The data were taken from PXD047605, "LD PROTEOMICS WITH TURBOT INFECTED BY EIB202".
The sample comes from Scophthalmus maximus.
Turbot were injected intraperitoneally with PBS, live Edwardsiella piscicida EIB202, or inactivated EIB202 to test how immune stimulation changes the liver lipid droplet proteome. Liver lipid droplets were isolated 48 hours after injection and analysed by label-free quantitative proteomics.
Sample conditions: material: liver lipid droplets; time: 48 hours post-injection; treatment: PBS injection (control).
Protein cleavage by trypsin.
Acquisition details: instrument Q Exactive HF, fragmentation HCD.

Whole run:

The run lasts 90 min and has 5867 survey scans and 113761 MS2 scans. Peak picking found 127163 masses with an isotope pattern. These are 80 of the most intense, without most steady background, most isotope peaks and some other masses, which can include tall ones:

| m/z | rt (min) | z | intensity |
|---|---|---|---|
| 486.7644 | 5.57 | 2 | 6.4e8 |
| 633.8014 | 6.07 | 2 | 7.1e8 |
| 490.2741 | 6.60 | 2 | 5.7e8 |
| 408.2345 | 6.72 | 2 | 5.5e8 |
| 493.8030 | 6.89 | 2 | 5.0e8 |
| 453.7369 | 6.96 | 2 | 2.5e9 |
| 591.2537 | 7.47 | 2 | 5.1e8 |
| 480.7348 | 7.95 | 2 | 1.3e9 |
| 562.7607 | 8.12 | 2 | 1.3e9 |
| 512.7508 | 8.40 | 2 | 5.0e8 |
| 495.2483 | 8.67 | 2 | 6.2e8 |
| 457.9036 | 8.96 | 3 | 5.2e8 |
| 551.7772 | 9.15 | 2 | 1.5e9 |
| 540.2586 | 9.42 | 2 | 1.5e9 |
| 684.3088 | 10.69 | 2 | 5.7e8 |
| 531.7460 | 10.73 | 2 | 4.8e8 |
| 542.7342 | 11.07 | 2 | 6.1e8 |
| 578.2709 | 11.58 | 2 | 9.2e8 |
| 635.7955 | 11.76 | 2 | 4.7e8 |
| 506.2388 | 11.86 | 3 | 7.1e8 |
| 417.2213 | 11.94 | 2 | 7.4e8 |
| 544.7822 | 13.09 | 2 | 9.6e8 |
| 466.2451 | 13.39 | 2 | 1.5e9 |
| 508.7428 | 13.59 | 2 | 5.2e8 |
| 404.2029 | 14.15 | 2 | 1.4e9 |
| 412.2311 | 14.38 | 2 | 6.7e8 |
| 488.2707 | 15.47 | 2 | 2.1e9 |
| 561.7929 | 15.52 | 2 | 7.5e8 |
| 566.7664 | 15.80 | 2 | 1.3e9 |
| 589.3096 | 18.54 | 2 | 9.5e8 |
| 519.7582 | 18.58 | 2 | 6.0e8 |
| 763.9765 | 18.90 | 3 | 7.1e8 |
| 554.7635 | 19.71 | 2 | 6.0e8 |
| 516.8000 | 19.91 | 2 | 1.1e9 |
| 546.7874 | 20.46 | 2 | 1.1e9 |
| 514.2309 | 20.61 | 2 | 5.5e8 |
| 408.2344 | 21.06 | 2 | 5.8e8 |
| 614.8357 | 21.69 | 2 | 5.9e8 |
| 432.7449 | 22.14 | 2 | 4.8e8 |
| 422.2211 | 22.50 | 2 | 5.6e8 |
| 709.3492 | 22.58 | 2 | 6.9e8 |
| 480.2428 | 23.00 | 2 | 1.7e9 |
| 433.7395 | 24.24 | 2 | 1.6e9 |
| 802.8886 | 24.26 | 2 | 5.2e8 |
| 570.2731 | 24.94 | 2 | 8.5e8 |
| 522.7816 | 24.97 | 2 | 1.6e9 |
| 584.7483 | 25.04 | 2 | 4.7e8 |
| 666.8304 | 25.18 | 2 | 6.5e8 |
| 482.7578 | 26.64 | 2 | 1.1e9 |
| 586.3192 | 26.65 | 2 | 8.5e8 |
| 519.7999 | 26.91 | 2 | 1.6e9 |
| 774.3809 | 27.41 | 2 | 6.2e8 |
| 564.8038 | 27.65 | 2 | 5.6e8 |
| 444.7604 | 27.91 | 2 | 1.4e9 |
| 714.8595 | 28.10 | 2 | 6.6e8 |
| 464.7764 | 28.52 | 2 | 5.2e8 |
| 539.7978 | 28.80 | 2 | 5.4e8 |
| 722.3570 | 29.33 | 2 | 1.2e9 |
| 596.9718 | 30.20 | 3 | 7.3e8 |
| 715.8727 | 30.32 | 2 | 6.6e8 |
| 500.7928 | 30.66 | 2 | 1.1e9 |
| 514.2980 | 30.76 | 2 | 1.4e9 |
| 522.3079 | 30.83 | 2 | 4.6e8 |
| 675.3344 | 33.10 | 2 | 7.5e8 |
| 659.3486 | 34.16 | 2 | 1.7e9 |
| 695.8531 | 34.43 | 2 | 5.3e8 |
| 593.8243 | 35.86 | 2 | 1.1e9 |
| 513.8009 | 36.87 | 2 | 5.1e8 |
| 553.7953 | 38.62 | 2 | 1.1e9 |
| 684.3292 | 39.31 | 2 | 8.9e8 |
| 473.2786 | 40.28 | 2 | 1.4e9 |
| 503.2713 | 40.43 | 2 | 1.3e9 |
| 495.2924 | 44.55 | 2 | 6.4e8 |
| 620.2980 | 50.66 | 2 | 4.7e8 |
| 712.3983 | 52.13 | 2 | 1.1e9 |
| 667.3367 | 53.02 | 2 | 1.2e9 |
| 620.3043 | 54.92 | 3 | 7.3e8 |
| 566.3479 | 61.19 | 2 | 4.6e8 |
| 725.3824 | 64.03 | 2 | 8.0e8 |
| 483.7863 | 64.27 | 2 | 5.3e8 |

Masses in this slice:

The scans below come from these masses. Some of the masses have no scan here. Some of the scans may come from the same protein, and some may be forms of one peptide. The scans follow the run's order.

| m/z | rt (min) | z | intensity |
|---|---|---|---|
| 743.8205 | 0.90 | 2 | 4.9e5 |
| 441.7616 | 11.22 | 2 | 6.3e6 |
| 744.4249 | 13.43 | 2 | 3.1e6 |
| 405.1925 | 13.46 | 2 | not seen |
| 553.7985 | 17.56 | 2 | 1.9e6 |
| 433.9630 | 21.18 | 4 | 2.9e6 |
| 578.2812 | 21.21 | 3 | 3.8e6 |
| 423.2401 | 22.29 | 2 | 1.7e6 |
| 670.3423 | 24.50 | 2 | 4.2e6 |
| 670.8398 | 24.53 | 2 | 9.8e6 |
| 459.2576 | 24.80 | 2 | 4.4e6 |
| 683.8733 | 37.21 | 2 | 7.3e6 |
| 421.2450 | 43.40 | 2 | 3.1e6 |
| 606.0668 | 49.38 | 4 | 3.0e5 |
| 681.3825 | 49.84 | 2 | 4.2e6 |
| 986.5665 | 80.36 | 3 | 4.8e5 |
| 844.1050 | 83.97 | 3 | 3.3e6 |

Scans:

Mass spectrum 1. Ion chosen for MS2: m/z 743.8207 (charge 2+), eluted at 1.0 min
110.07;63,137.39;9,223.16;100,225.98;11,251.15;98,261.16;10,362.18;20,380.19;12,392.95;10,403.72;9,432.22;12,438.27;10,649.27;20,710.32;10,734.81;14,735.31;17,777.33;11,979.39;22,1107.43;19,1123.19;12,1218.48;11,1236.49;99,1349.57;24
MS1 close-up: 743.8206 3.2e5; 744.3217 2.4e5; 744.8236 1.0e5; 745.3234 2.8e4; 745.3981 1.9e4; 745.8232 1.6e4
Explained peaks: 261.16 y_3, 432.22 y_6, 649.27 y_8, 777.33 y_9, 979.39 y_11, 1107.43 y_12, 1236.49 y_13, 1349.57 y_14, 251.15 b_2, 380.19 b_3, 710.32 b_6, 1218.48 y_13-H2O, 362.18 b_3-H2O, 223.16 a_2, 734.81 precursor-H2O^2, 735.31 precursor-NH3^2, 110.07 imm(H)
Proposed peptide: HIEQSDQGC[+57.0215]GGGGGK, high, 99%

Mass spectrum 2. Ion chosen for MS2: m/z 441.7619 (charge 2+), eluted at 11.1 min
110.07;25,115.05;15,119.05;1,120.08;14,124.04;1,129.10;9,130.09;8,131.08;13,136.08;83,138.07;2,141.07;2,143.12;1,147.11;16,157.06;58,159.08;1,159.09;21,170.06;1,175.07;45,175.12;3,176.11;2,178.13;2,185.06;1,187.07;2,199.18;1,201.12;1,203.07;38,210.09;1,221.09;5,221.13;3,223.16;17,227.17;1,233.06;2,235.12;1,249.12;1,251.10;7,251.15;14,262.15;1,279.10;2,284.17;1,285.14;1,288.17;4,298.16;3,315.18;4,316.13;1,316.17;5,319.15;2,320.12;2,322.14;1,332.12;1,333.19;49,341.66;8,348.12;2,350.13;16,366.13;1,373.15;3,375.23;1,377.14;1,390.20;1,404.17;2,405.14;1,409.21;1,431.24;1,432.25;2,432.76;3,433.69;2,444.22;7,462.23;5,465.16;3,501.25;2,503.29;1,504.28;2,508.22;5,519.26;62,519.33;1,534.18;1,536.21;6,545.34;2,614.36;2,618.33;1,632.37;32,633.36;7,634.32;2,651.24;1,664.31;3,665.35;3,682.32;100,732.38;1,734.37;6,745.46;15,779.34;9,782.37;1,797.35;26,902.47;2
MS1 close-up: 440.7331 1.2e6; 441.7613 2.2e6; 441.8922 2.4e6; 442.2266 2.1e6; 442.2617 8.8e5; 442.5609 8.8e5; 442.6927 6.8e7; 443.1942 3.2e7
Explained peaks: 175.12 y_1, 262.15 y_2, 432.25 y_4, 545.34 y_5, 632.37 y_6, 745.46 y_7, 251.15 b_2, 614.36 y_6-H2O, 223.16 a_2, 432.76 precursor-H2O^2, 110.07 imm(H)
Proposed peptide: HLSIAVSR, fairly high, 85%
Likely co-fragmented peptide: SDYGEWK, 2+, precursor 442.69. Ions: 147.11 y_1, 203.07 b_2, 333.19 y_2, 366.13 b_3, 462.23 y_3, 519.26 y_4, 682.32 y_5, 797.35 y_6

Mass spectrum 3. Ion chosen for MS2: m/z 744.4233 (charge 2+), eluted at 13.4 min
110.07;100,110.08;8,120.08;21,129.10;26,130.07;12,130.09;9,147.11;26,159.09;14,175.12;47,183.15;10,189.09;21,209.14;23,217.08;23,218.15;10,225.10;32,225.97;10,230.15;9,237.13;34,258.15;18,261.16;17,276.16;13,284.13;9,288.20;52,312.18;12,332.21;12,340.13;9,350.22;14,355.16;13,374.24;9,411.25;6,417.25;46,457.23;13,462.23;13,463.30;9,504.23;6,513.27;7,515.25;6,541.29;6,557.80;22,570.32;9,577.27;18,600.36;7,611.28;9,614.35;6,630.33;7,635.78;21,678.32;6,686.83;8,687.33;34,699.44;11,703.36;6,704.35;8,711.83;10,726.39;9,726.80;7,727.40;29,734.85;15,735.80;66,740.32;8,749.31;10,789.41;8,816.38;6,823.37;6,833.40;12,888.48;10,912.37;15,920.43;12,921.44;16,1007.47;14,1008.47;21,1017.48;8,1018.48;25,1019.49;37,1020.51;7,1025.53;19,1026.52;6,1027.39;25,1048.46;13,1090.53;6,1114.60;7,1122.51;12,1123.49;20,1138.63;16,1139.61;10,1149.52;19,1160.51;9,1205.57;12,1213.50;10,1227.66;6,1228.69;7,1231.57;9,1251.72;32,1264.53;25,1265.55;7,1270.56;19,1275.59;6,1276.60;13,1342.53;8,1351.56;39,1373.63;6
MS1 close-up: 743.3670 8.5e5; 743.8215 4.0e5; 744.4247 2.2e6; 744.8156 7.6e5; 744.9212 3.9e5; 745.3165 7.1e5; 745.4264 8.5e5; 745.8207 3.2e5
Explained peaks: 147.11 y_1, 261.16 y_2, 374.24 y_3, 789.41 y_7, 888.48 y_8, 1025.53 y_9, 513.27 y_9^2, 1138.63 y_10, 1251.72 y_11, 237.13 b_2, 350.22 b_3, 463.30 b_4, 600.36 b_5, 699.44 b_6, 1114.60 b_10, 557.80 b_10^2, 614.35 b_11^2, 129.10 y_1-H2O, 130.09 y_1-NH3, 332.21 b_3-H2O, 209.14 a_2, 110.07 imm(H)
Proposed peptide: HVILHVQSAEINK, high, 99%
Likely co-fragmented peptide: HSDTGLEGDDWEK, 2+, precursor 744.82. Ions: 225.10 b_2, 276.16 y_2, 340.13 b_3, 462.23 y_3, 611.28 b_6, 740.32 b_7, 749.31 y_6, 912.37 b_9, 1027.39 b_10, 1048.46 y_9, 1342.53 b_12

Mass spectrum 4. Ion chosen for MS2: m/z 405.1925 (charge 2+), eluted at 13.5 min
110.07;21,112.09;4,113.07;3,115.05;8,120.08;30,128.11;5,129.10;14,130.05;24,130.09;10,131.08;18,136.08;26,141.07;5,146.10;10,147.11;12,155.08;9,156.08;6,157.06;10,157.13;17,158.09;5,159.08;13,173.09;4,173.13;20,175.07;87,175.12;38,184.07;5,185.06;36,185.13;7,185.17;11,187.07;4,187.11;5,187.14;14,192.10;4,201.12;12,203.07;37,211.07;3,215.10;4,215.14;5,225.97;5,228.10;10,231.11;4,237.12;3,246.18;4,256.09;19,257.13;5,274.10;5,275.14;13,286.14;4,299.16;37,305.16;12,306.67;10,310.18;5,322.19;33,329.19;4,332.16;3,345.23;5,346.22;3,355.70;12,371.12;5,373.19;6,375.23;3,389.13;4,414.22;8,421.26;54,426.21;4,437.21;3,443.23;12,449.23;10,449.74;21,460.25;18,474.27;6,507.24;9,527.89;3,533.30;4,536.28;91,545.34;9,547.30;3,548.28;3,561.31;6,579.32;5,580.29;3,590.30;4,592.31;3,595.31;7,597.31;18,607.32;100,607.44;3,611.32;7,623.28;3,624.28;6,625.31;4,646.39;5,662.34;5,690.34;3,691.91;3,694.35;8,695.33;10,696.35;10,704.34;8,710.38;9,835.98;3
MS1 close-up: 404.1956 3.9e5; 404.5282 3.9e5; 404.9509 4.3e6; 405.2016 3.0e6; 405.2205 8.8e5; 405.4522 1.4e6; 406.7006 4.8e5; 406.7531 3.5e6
Explained peaks: 175.12 y_1, 322.19 y_2, 421.26 y_3, 536.28 y_4, 607.32 y_5, 694.35 y_6, 203.07 b_2, 274.10 b_3, 389.13 b_4, 158.09 y_1-NH3, 305.16 y_2-NH3, 185.06 b_2-H2O, 256.09 b_3-H2O, 371.12 b_4-H2O, 175.07 a_2, 131.08 SA-CO internal, 141.07 SA-H2O internal, 159.08 SA internal, 187.07 AD internal, 187.11 DV-CO internal, 215.10 DV internal, 286.14 ADV internal, 112.09 imm(R-NH3), 120.08 imm(F)
Proposed peptide: DSADVFR, high, 99%

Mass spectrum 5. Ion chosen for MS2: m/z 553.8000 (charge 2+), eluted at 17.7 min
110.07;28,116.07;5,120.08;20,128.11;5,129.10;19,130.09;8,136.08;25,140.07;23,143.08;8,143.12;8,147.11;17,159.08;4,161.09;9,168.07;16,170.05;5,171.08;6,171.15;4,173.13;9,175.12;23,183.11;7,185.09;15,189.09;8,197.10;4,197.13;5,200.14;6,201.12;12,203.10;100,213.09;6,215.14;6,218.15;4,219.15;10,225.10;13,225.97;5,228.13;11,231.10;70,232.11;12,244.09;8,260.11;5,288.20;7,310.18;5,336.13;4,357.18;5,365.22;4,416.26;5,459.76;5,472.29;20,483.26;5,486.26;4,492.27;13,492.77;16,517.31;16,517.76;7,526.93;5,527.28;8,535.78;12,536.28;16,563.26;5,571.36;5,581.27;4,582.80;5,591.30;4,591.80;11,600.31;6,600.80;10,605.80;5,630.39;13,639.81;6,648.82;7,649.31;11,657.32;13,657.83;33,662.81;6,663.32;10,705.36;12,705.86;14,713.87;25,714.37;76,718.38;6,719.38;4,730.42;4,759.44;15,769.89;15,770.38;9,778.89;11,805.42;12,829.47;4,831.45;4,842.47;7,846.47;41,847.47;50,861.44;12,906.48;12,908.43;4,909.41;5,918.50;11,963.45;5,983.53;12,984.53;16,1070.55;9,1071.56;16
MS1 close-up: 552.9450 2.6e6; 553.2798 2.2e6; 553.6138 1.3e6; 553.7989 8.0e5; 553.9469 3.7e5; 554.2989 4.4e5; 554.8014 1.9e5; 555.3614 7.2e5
Explained peaks: 175.12 y_1, 288.20 y_2, 472.29 y_4, 571.36 y_5, 718.38 y_6, 805.42 y_7, 906.48 y_8, 201.12 b_2, 183.11 b_2-H2O, 173.13 a_2
Proposed peptide: VTTSM[+15.9949]VPSIR, fairly high, 90%
Likely co-fragmented peptide: TELNESHSELTQLR, 3+, precursor 552.95. Ions: 231.10 b_2, 416.26 y_3, 517.31 y_4, 630.39 y_5, 759.44 y_6, 846.47 y_7, 983.53 y_8, 1070.55 y_9

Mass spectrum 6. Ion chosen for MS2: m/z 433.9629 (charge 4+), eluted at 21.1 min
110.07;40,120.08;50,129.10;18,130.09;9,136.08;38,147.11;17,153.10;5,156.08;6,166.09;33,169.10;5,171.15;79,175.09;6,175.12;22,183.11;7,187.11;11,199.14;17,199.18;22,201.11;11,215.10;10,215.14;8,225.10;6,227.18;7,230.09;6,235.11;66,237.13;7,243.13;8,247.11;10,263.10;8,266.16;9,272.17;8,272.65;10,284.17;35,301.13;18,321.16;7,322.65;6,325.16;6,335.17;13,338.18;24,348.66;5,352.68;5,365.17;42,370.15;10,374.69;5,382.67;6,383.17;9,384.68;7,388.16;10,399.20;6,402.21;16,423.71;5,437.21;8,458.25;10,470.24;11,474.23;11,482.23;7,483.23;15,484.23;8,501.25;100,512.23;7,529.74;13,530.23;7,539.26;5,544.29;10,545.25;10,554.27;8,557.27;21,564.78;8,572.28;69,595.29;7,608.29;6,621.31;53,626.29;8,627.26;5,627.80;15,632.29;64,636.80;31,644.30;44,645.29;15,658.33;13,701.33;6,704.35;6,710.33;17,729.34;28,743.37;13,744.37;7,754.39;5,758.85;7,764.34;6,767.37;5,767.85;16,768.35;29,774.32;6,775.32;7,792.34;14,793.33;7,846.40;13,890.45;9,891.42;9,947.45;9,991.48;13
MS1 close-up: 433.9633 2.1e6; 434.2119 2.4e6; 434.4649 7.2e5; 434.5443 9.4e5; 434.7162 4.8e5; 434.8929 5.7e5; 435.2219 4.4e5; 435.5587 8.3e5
Explained peaks: 147.11 y_1, 284.17 y_2, 399.20 y_3, 470.24 y_4, 557.27 y_5, 644.30 y_6, 322.65 y_6^2, 743.37 y_7, 890.45 y_8, 991.48 y_9, 564.78 y_10^2, 608.29 y_11^2, 636.80 y_12^2, 710.33 y_13^2, 767.85 y_14^2, 512.23 y_14^3, 545.25 y_15^3, 199.14 b_2, 129.10 y_1-H2O, 130.09 y_1-NH3, 266.16 y_2-H2O, 539.26 y_5-H2O, 626.29 y_6-H2O, 627.26 y_6-NH3, 437.21 y_8-NH3^2, 627.80 y_12-H2O^2, 701.33 y_13-H2O^2, 758.85 y_14-H2O^2, 171.15 a_2, 110.07 imm(H), 120.08 imm(F), 768.35 y_14^2+i
Proposed peptide: VVDFGSHTFVSSADHK, high, 99%
Likely co-fragmented peptide: YHSLAPMYYR, 3+, precursor 434.21. Ions: 175.12 y_1, 301.13 b_2, 338.18 y_2, 388.16 b_3, 501.25 b_4, 572.28 b_5, 632.29 y_4, 729.34 y_5

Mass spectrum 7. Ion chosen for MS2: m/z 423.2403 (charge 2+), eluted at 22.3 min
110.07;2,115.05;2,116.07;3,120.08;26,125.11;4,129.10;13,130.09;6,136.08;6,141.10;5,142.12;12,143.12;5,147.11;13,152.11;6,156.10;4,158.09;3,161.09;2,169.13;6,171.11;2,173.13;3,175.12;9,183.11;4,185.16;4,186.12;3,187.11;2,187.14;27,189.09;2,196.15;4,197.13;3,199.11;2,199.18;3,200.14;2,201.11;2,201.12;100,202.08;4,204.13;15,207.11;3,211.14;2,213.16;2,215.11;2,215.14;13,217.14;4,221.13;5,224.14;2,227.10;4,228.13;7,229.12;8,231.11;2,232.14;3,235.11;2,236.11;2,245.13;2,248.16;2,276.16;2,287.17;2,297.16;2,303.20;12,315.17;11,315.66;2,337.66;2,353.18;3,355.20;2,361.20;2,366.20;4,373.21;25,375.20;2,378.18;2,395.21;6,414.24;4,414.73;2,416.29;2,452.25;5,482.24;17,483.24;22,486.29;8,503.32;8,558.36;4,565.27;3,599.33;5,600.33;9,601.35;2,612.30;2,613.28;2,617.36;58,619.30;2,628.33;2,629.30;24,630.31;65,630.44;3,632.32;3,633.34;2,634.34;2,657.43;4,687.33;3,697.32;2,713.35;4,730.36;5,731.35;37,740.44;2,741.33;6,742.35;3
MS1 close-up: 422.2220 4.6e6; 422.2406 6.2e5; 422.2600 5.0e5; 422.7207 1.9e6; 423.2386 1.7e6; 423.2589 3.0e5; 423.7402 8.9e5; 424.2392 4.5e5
Explained peaks: 147.11 y_1, 204.13 y_2, 303.20 y_3, 416.29 y_4, 503.32 y_5, 617.36 y_6, 229.12 b_2, 129.10 y_1-H2O, 130.09 y_1-NH3, 186.12 y_2-H2O, 187.11 y_2-NH3, 486.29 y_5-NH3, 600.33 y_6-NH3, 201.12 a_2, 315.17 a_3, 414.24 precursor-H2O^2
Proposed peptide: DINSLVGK, high, 99%

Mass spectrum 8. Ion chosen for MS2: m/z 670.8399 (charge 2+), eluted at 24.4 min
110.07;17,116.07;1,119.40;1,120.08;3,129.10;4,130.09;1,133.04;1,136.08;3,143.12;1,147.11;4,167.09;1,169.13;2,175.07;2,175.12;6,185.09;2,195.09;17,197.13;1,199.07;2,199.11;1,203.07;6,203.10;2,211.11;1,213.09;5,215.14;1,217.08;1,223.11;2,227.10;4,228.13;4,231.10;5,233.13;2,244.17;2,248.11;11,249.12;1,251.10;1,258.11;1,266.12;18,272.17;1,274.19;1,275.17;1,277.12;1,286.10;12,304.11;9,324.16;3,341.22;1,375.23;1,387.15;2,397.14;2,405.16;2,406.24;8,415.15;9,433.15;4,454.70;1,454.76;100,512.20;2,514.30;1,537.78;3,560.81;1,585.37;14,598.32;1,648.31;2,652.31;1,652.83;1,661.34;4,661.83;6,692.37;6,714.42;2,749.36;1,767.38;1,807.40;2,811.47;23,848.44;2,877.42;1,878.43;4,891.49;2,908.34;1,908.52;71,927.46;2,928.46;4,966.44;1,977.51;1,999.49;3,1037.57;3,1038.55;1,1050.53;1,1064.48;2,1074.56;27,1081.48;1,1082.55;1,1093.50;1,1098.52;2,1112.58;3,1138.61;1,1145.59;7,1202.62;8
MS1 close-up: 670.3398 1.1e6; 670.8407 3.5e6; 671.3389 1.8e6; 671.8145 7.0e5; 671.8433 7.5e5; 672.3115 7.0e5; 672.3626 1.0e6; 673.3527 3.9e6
Explained peaks: 175.12 y_1, 692.37 y_6, 807.40 y_7, 878.43 y_8, 977.51 y_9, 1074.56 y_10, 537.78 y_10^2, 1145.59 y_11, 1202.62 y_12, 195.09 b_2, 266.12 b_3, 648.31 b_7, 248.11 b_3-H2O, 167.09 a_2, 661.34 precursor-H2O^2, 661.83 precursor-NH3^2, 258.11 GEA internal, 110.07 imm(H), 120.08 imm(F)
Proposed peptide: HGAPVADGEAFLR with an M+1 precursor, high, 99%

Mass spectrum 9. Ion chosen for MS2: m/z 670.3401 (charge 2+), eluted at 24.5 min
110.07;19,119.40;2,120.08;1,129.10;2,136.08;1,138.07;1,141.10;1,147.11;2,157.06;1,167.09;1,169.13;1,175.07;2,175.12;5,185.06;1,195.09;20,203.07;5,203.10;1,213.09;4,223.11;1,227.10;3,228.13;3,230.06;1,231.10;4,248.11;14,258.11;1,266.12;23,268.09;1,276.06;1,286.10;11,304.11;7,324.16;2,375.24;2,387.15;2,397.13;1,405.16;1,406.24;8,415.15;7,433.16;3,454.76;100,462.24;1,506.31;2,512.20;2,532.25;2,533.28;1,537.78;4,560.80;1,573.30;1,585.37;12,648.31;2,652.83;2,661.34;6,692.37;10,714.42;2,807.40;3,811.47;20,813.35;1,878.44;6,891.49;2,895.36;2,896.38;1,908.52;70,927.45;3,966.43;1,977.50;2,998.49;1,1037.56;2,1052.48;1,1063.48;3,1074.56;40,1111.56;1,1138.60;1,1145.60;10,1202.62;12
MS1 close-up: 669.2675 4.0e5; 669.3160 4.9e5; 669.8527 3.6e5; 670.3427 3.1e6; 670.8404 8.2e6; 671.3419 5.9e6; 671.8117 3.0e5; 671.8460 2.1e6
Explained peaks: 175.12 y_1, 506.31 y_4, 692.37 y_6, 807.40 y_7, 878.44 y_8, 977.50 y_9, 1074.56 y_10, 537.78 y_10^2, 1145.60 y_11, 573.30 y_11^2, 1202.62 y_12, 195.09 b_2, 266.12 b_3, 462.24 b_5, 533.28 b_6, 648.31 b_7, 1052.48 b_11, 248.11 b_3-H2O, 167.09 a_2, 661.34 precursor-H2O^2, 258.11 GEA internal, 110.07 imm(H), 120.08 imm(F)
Proposed peptide: HGAPVADGEAFLR, high, 99%

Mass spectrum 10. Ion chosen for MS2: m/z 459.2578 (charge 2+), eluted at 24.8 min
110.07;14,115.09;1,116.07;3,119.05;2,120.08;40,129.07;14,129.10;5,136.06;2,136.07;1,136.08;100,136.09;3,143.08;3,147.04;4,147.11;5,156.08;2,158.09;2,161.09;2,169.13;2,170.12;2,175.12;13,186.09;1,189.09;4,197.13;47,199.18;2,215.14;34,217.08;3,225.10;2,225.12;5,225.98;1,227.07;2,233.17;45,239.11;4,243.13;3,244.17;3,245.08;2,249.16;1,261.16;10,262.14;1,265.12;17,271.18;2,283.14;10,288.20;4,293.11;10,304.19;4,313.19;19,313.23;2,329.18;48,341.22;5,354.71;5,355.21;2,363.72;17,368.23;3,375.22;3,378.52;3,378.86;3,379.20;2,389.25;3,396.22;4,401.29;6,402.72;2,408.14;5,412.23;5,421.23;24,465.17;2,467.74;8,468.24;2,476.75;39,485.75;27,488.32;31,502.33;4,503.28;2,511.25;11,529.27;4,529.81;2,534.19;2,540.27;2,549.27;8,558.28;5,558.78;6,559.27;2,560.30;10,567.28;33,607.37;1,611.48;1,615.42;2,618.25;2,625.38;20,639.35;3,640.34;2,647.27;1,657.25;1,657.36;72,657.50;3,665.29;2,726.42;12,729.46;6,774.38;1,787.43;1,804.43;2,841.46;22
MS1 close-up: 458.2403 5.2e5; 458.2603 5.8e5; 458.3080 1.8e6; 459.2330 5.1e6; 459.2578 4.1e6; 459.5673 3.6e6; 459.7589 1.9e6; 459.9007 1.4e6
Explained peaks: 147.11 y_1, 262.14 y_2, 375.22 y_3, 560.30 y_5, 657.36 y_6, 329.18 y_6^2, 804.43 y_7, 402.72 y_7^2, 261.16 b_2, 129.10 y_1-H2O, 639.35 b_6-NH3, 233.17 a_2, 283.14 PGQ internal, 396.22 PGQL internal, 511.25 PGQLD internal, 120.08 imm(F)
Proposed peptide: LFPGQLDK, high, 99%
Likely co-fragmented peptide: EIYEDTHSLLR, 3+, precursor 459.23. Ions: 175.12 y_1, 243.13 b_2, 288.20 y_2, 401.29 y_3, 488.32 y_4, 625.38 y_5, 726.42 y_6, 841.46 y_7

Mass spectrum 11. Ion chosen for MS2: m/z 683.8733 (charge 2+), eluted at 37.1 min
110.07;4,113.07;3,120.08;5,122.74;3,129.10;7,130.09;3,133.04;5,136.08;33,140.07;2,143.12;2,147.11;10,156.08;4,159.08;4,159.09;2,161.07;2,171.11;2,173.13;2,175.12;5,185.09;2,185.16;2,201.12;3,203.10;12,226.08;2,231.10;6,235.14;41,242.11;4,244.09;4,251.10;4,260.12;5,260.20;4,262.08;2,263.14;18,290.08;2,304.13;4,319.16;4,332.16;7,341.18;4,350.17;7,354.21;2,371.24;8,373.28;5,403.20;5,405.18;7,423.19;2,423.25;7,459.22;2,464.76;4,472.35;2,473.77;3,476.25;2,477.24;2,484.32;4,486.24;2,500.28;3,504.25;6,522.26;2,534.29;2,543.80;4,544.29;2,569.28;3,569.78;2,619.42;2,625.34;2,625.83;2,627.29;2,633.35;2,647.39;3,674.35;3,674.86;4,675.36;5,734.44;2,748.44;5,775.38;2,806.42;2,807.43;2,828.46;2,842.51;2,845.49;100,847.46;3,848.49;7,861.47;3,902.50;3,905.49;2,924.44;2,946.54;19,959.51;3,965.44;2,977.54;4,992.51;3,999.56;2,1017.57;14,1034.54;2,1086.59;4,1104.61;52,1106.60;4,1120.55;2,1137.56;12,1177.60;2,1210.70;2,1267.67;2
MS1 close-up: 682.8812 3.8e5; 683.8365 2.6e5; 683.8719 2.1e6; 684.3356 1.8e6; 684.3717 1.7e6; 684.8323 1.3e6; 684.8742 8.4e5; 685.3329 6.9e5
Explained peaks: 175.12 y_1, 371.24 y_3, 484.32 y_4, 647.39 y_5, 748.44 y_6, 845.49 y_7, 423.25 y_7^2, 946.54 y_8, 473.77 y_8^2, 1017.57 y_9, 1104.61 y_10, 1267.67 y_11, 263.14 b_2, 350.17 b_3, 522.26 b_5, 354.21 y_3-NH3, 828.46 y_7-NH3, 464.76 y_8-H2O^2, 999.56 y_9-H2O, 500.28 y_9-H2O^2, 1086.59 y_10-H2O, 543.80 y_10-H2O^2, 544.29 y_10-NH3^2, 625.83 y_11-NH3^2, 332.16 b_3-H2O, 403.20 b_4-H2O, 504.25 b_5-H2O, 235.14 a_2, 675.36 precursor-NH3^2, 159.08 SA internal, 242.11 SAT-H2O internal, 251.10 YS internal, 260.12 SAT internal, 423.19 YSAT internal, 136.08 imm(Y)
Proposed peptide: VYSATPTYLPVR, high, 99%
Likely co-fragmented peptide: TEC[+57.0215]ENDFVLIK, 2+, precursor 684.34. Ions: 147.11 y_1, 231.10 b_2, 260.20 y_2, 373.28 y_3, 472.35 y_4, 619.42 y_5, 734.44 y_6, 848.49 y_7, 977.54 y_8, 1137.56 y_9

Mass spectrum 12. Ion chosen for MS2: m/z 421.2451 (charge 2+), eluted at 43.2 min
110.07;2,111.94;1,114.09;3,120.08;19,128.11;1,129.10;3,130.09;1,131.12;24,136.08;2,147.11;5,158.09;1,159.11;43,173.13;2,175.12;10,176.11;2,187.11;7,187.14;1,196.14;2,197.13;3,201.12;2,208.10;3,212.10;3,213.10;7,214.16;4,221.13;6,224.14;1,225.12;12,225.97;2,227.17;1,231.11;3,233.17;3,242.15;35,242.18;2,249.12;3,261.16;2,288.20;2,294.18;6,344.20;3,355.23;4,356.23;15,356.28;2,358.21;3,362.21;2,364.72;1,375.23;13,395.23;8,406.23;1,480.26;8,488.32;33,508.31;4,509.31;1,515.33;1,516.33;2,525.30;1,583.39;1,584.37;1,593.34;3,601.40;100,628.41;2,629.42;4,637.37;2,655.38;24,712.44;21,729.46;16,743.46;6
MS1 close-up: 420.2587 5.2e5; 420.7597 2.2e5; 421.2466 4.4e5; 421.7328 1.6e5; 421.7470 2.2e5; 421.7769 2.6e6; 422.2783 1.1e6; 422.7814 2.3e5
Explained peaks: 147.11 y_1, 294.18 y_2, 395.23 y_3, 508.31 y_4, 655.38 y_5, 187.11 b_2, 129.10 y_1-H2O, 130.09 y_1-NH3, 637.37 y_5-H2O, 159.11 a_2, 344.20 FLT-H2O internal, 362.21 FLT internal, 120.08 imm(F)
Proposed peptide: SVFLTFK, fairly high, 85%

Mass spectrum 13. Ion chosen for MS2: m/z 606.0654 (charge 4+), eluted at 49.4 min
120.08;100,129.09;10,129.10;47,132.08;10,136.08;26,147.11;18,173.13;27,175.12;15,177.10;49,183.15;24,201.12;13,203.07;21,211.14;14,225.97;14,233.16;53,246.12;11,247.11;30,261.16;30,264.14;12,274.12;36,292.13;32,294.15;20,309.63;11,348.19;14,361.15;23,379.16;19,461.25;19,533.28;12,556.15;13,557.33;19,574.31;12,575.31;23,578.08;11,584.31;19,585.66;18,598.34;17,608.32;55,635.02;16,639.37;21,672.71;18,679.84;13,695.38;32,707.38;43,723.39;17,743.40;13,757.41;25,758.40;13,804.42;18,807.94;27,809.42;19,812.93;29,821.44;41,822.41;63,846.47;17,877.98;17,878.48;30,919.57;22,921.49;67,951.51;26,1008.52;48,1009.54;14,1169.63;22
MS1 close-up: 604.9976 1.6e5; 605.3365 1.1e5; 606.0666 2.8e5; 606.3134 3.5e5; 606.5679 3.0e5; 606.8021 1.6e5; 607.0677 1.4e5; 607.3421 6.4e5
Explained peaks: 147.11 y_1, 598.34 y_5, 695.38 y_6, 348.19 y_6^2, 1169.63 y_10, 757.41 y_13^2, 821.44 y_14^2, 877.98 y_15^2, 585.66 y_15^3, 951.51 y_16^2, 584.31 y_20^4, 203.07 b_2, 129.10 y_1-H2O, 812.93 y_14-NH3^2, 804.42 b_14-H2O^2, 120.08 imm(F), 136.08 imm(Y), 878.48 y_15^2+i
Proposed peptide: SN[+0.9840]GFLFIQTDKPLYTPHQSVK, fairly high, 90%

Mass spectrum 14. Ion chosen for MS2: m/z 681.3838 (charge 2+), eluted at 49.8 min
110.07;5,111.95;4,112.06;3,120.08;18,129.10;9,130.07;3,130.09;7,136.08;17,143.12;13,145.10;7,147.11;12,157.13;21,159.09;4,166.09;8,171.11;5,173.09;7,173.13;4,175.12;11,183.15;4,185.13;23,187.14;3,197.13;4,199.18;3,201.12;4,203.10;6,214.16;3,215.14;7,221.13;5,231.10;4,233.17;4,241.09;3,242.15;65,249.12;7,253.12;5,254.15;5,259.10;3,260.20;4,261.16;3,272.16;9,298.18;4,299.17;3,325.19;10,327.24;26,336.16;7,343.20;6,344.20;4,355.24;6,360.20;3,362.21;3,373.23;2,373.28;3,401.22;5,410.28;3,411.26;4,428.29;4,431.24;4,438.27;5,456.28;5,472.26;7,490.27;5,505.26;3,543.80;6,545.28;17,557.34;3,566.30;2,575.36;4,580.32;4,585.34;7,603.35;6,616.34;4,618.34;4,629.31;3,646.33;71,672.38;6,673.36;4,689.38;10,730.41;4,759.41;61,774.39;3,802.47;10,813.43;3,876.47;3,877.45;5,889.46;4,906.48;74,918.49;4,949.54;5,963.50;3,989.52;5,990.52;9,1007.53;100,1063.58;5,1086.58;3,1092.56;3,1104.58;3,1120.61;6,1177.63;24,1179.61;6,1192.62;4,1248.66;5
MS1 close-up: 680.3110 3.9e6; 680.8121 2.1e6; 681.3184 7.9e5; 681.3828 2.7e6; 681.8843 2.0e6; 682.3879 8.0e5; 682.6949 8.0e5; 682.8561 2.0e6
Explained peaks: 175.12 y_1, 360.20 y_3, 431.24 y_4, 545.28 y_5, 646.33 y_6, 759.41 y_7, 906.48 y_8, 1007.53 y_9, 1120.61 y_10, 1177.63 y_11, 1248.66 y_12, 185.13 b_2, 242.15 b_3, 355.24 b_4, 456.28 b_5, 603.35 b_6, 889.46 y_8-NH3, 989.52 y_9-H2O, 580.32 y_11-H2O^2, 438.27 b_5-H2O, 585.34 b_6-H2O, 157.13 a_2, 214.16 a_3, 327.24 a_4, 428.29 a_5, 575.36 a_6, 672.38 precursor-H2O^2, 143.12 GL-CO internal, 171.11 GL internal, 187.14 LT-CO internal, 197.13 LT-H2O internal, 215.14 LT internal, 221.13 TF-CO internal, 233.17 FI-CO internal, 249.12 TF internal, 254.15 GLT-H2O internal, 261.16 FI internal, 272.16 GLT internal, 344.20 LTF-H2O internal, 362.21 LTF internal, 120.08 imm(F)
Proposed peptide: LAGLTFITNANAR, high, 99%

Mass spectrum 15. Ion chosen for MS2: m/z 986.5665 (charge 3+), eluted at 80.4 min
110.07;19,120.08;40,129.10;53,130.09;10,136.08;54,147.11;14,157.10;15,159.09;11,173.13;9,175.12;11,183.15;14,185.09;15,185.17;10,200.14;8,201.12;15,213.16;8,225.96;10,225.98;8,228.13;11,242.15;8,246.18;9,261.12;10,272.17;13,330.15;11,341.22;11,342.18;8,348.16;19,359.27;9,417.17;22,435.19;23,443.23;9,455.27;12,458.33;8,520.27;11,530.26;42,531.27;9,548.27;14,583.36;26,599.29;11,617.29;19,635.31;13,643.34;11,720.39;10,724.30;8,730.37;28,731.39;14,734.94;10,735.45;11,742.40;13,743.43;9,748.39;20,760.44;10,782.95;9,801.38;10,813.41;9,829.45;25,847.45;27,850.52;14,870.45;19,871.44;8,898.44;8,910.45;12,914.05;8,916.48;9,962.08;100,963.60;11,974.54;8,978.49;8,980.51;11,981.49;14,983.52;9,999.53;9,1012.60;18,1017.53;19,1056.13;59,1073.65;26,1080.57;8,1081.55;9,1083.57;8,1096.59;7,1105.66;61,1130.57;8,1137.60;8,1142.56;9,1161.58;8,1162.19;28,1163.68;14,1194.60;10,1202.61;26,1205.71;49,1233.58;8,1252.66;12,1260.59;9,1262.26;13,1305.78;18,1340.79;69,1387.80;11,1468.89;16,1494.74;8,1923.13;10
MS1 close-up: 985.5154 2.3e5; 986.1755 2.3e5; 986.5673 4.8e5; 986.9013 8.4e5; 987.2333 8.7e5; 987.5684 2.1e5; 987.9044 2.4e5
Explained peaks: 147.11 y_1, 246.18 y_2, 359.27 y_3, 458.33 y_4, 1073.65 y_9, 1340.79 y_12, 1468.89 y_13, 734.94 y_13^2, 1923.13 y_17, 962.08 y_17^2, 1012.60 y_18^2, 1056.13 y_19^2, 1105.66 y_20^2, 1162.19 y_21^2, 1205.71 y_22^2, 1262.26 y_23^2, 1305.78 y_24^2, 185.09 b_2, 348.16 b_3, 435.19 b_4, 548.27 b_5, 635.31 b_6, 748.39 b_7, 847.45 b_8, 129.10 y_1-H2O, 130.09 y_1-NH3, 330.15 b_3-H2O, 417.17 b_4-H2O, 530.26 b_5-H2O, 617.29 b_6-H2O, 730.37 b_7-H2O, 829.45 b_8-H2O, 916.48 b_9-H2O, 1017.53 b_10-H2O, 157.10 a_2, 520.27 a_5, 173.13 SL-CO internal, 185.17 LV-CO internal, 200.14 NI-CO internal, 201.12 SL internal, 213.16 LV internal, 228.13 NI internal, 242.15 IQ internal, 261.12 PY internal, 341.22 IQV internal, 342.18 PPF internal, 443.23 TPPF internal, 455.27 PPFI internal, 120.08 imm(F), 136.08 imm(Y)
Proposed peptide: SPYSLSLVSTPPFIKPGLPYNIQVLVK, high, 99%

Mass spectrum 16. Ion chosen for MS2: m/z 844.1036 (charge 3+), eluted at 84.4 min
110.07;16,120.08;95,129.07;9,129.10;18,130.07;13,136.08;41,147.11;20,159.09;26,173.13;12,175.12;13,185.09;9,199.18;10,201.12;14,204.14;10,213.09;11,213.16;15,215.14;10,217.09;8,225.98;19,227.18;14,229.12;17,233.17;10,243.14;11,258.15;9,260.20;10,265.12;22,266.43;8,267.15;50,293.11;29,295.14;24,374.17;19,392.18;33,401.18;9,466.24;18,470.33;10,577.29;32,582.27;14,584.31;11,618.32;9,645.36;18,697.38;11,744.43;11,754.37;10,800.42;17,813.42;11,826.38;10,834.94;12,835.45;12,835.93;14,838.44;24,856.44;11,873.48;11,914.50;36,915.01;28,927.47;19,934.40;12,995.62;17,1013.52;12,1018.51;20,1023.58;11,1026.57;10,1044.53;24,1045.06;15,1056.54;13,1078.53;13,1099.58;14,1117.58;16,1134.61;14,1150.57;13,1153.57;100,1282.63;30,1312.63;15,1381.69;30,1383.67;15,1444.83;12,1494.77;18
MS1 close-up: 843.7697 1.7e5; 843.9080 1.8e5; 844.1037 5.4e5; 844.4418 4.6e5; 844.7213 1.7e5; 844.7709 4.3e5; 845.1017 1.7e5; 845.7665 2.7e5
Explained peaks: 175.12 y_1, 466.24 y_4, 856.44 y_7, 927.47 y_8, 1153.57 y_10, 577.29 y_10^2, 1282.63 y_11, 1381.69 y_12, 1494.77 y_13, 1013.52 y_18^2, 293.11 b_2, 392.18 b_3, 374.17 b_3-H2O, 584.31 b_5-H2O, 1018.51 b_9-H2O, 265.12 a_2, 838.44 precursor-NH3^3, 645.36 PSFSIL internal, 120.08 imm(F), 136.08 imm(Y)
Proposed peptide: EYVLPSFSILVEPEANYISFGR, high, 99%

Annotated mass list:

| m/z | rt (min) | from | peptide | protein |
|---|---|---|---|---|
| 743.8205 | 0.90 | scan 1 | HIEQSDQGC[+57.0215]GGGGGK | Putative complement C5 (A0A2U9BVQ3) |
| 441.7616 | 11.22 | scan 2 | HLSIAVSR | Putative complement C5 (A0A2U9BVQ3) |
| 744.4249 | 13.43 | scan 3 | HVILHVQSAEINK | Putative complement C5 (A0A2U9BVQ3) |
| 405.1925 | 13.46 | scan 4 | DSADVFR | Putative complement C5 (A0A2U9BVQ3) |
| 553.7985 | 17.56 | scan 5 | VTTSM[+15.9949]VPSIR | Putative complement C5 (A0A2U9BVQ3) |
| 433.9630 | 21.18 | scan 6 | VVDFGSHTFVSSADHK | Putative complement C5 (A0A2U9BVQ3) |
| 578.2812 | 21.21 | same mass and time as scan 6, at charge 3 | VVDFGSHTFVSSADHK | Putative complement C5 (A0A2U9BVQ3) |
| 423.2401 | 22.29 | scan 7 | DINSLVGK | Putative complement C5 (A0A2U9BVQ3) |
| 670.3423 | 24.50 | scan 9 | HGAPVADGEAFLR | Putative complement C5 (A0A2U9BVQ3) |
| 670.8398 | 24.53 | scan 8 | HGAPVADGEAFLR with an M+1 precursor | Putative complement C5 (A0A2U9BVQ3) |
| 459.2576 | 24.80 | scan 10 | LFPGQLDK | Putative complement C5 (A0A2U9BVQ3) |
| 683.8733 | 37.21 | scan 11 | VYSATPTYLPVR | Putative complement C5 (A0A2U9BVQ3) |
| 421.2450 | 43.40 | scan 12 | SVFLTFK | Putative complement C5 (A0A2U9BVQ3) |
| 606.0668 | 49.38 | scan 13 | SN[+0.9840]GFLFIQTDKPLYTPHQSVK | Putative complement C5 (A0A2U9BVQ3) |
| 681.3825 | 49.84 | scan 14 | LAGLTFITNANAR | Putative complement C5 (A0A2U9BVQ3) |
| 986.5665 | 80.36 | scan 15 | SPYSLSLVSTPPFIKPGLPYNIQVLVK | Putative complement C5 (A0A2U9BVQ3) |
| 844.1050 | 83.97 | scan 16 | EYVLPSFSILVEPEANYISFGR | Putative complement C5 (A0A2U9BVQ3) |

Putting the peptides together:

- Scans 1, 2, 3, 4, 5, 6, 7, 8, 9, 10, 11, 12, 13, 14, 15 and 16: 15 peptides of Putative complement C5 (SMAX5B_015239, A0A2U9BVQ3). These scans cover residues 321-328, 332-373, 389-395, 454-475, 489-501, 547-554, 583-609, 720-731, 743-758, 765-774 and 861-895 of its 2529 residues.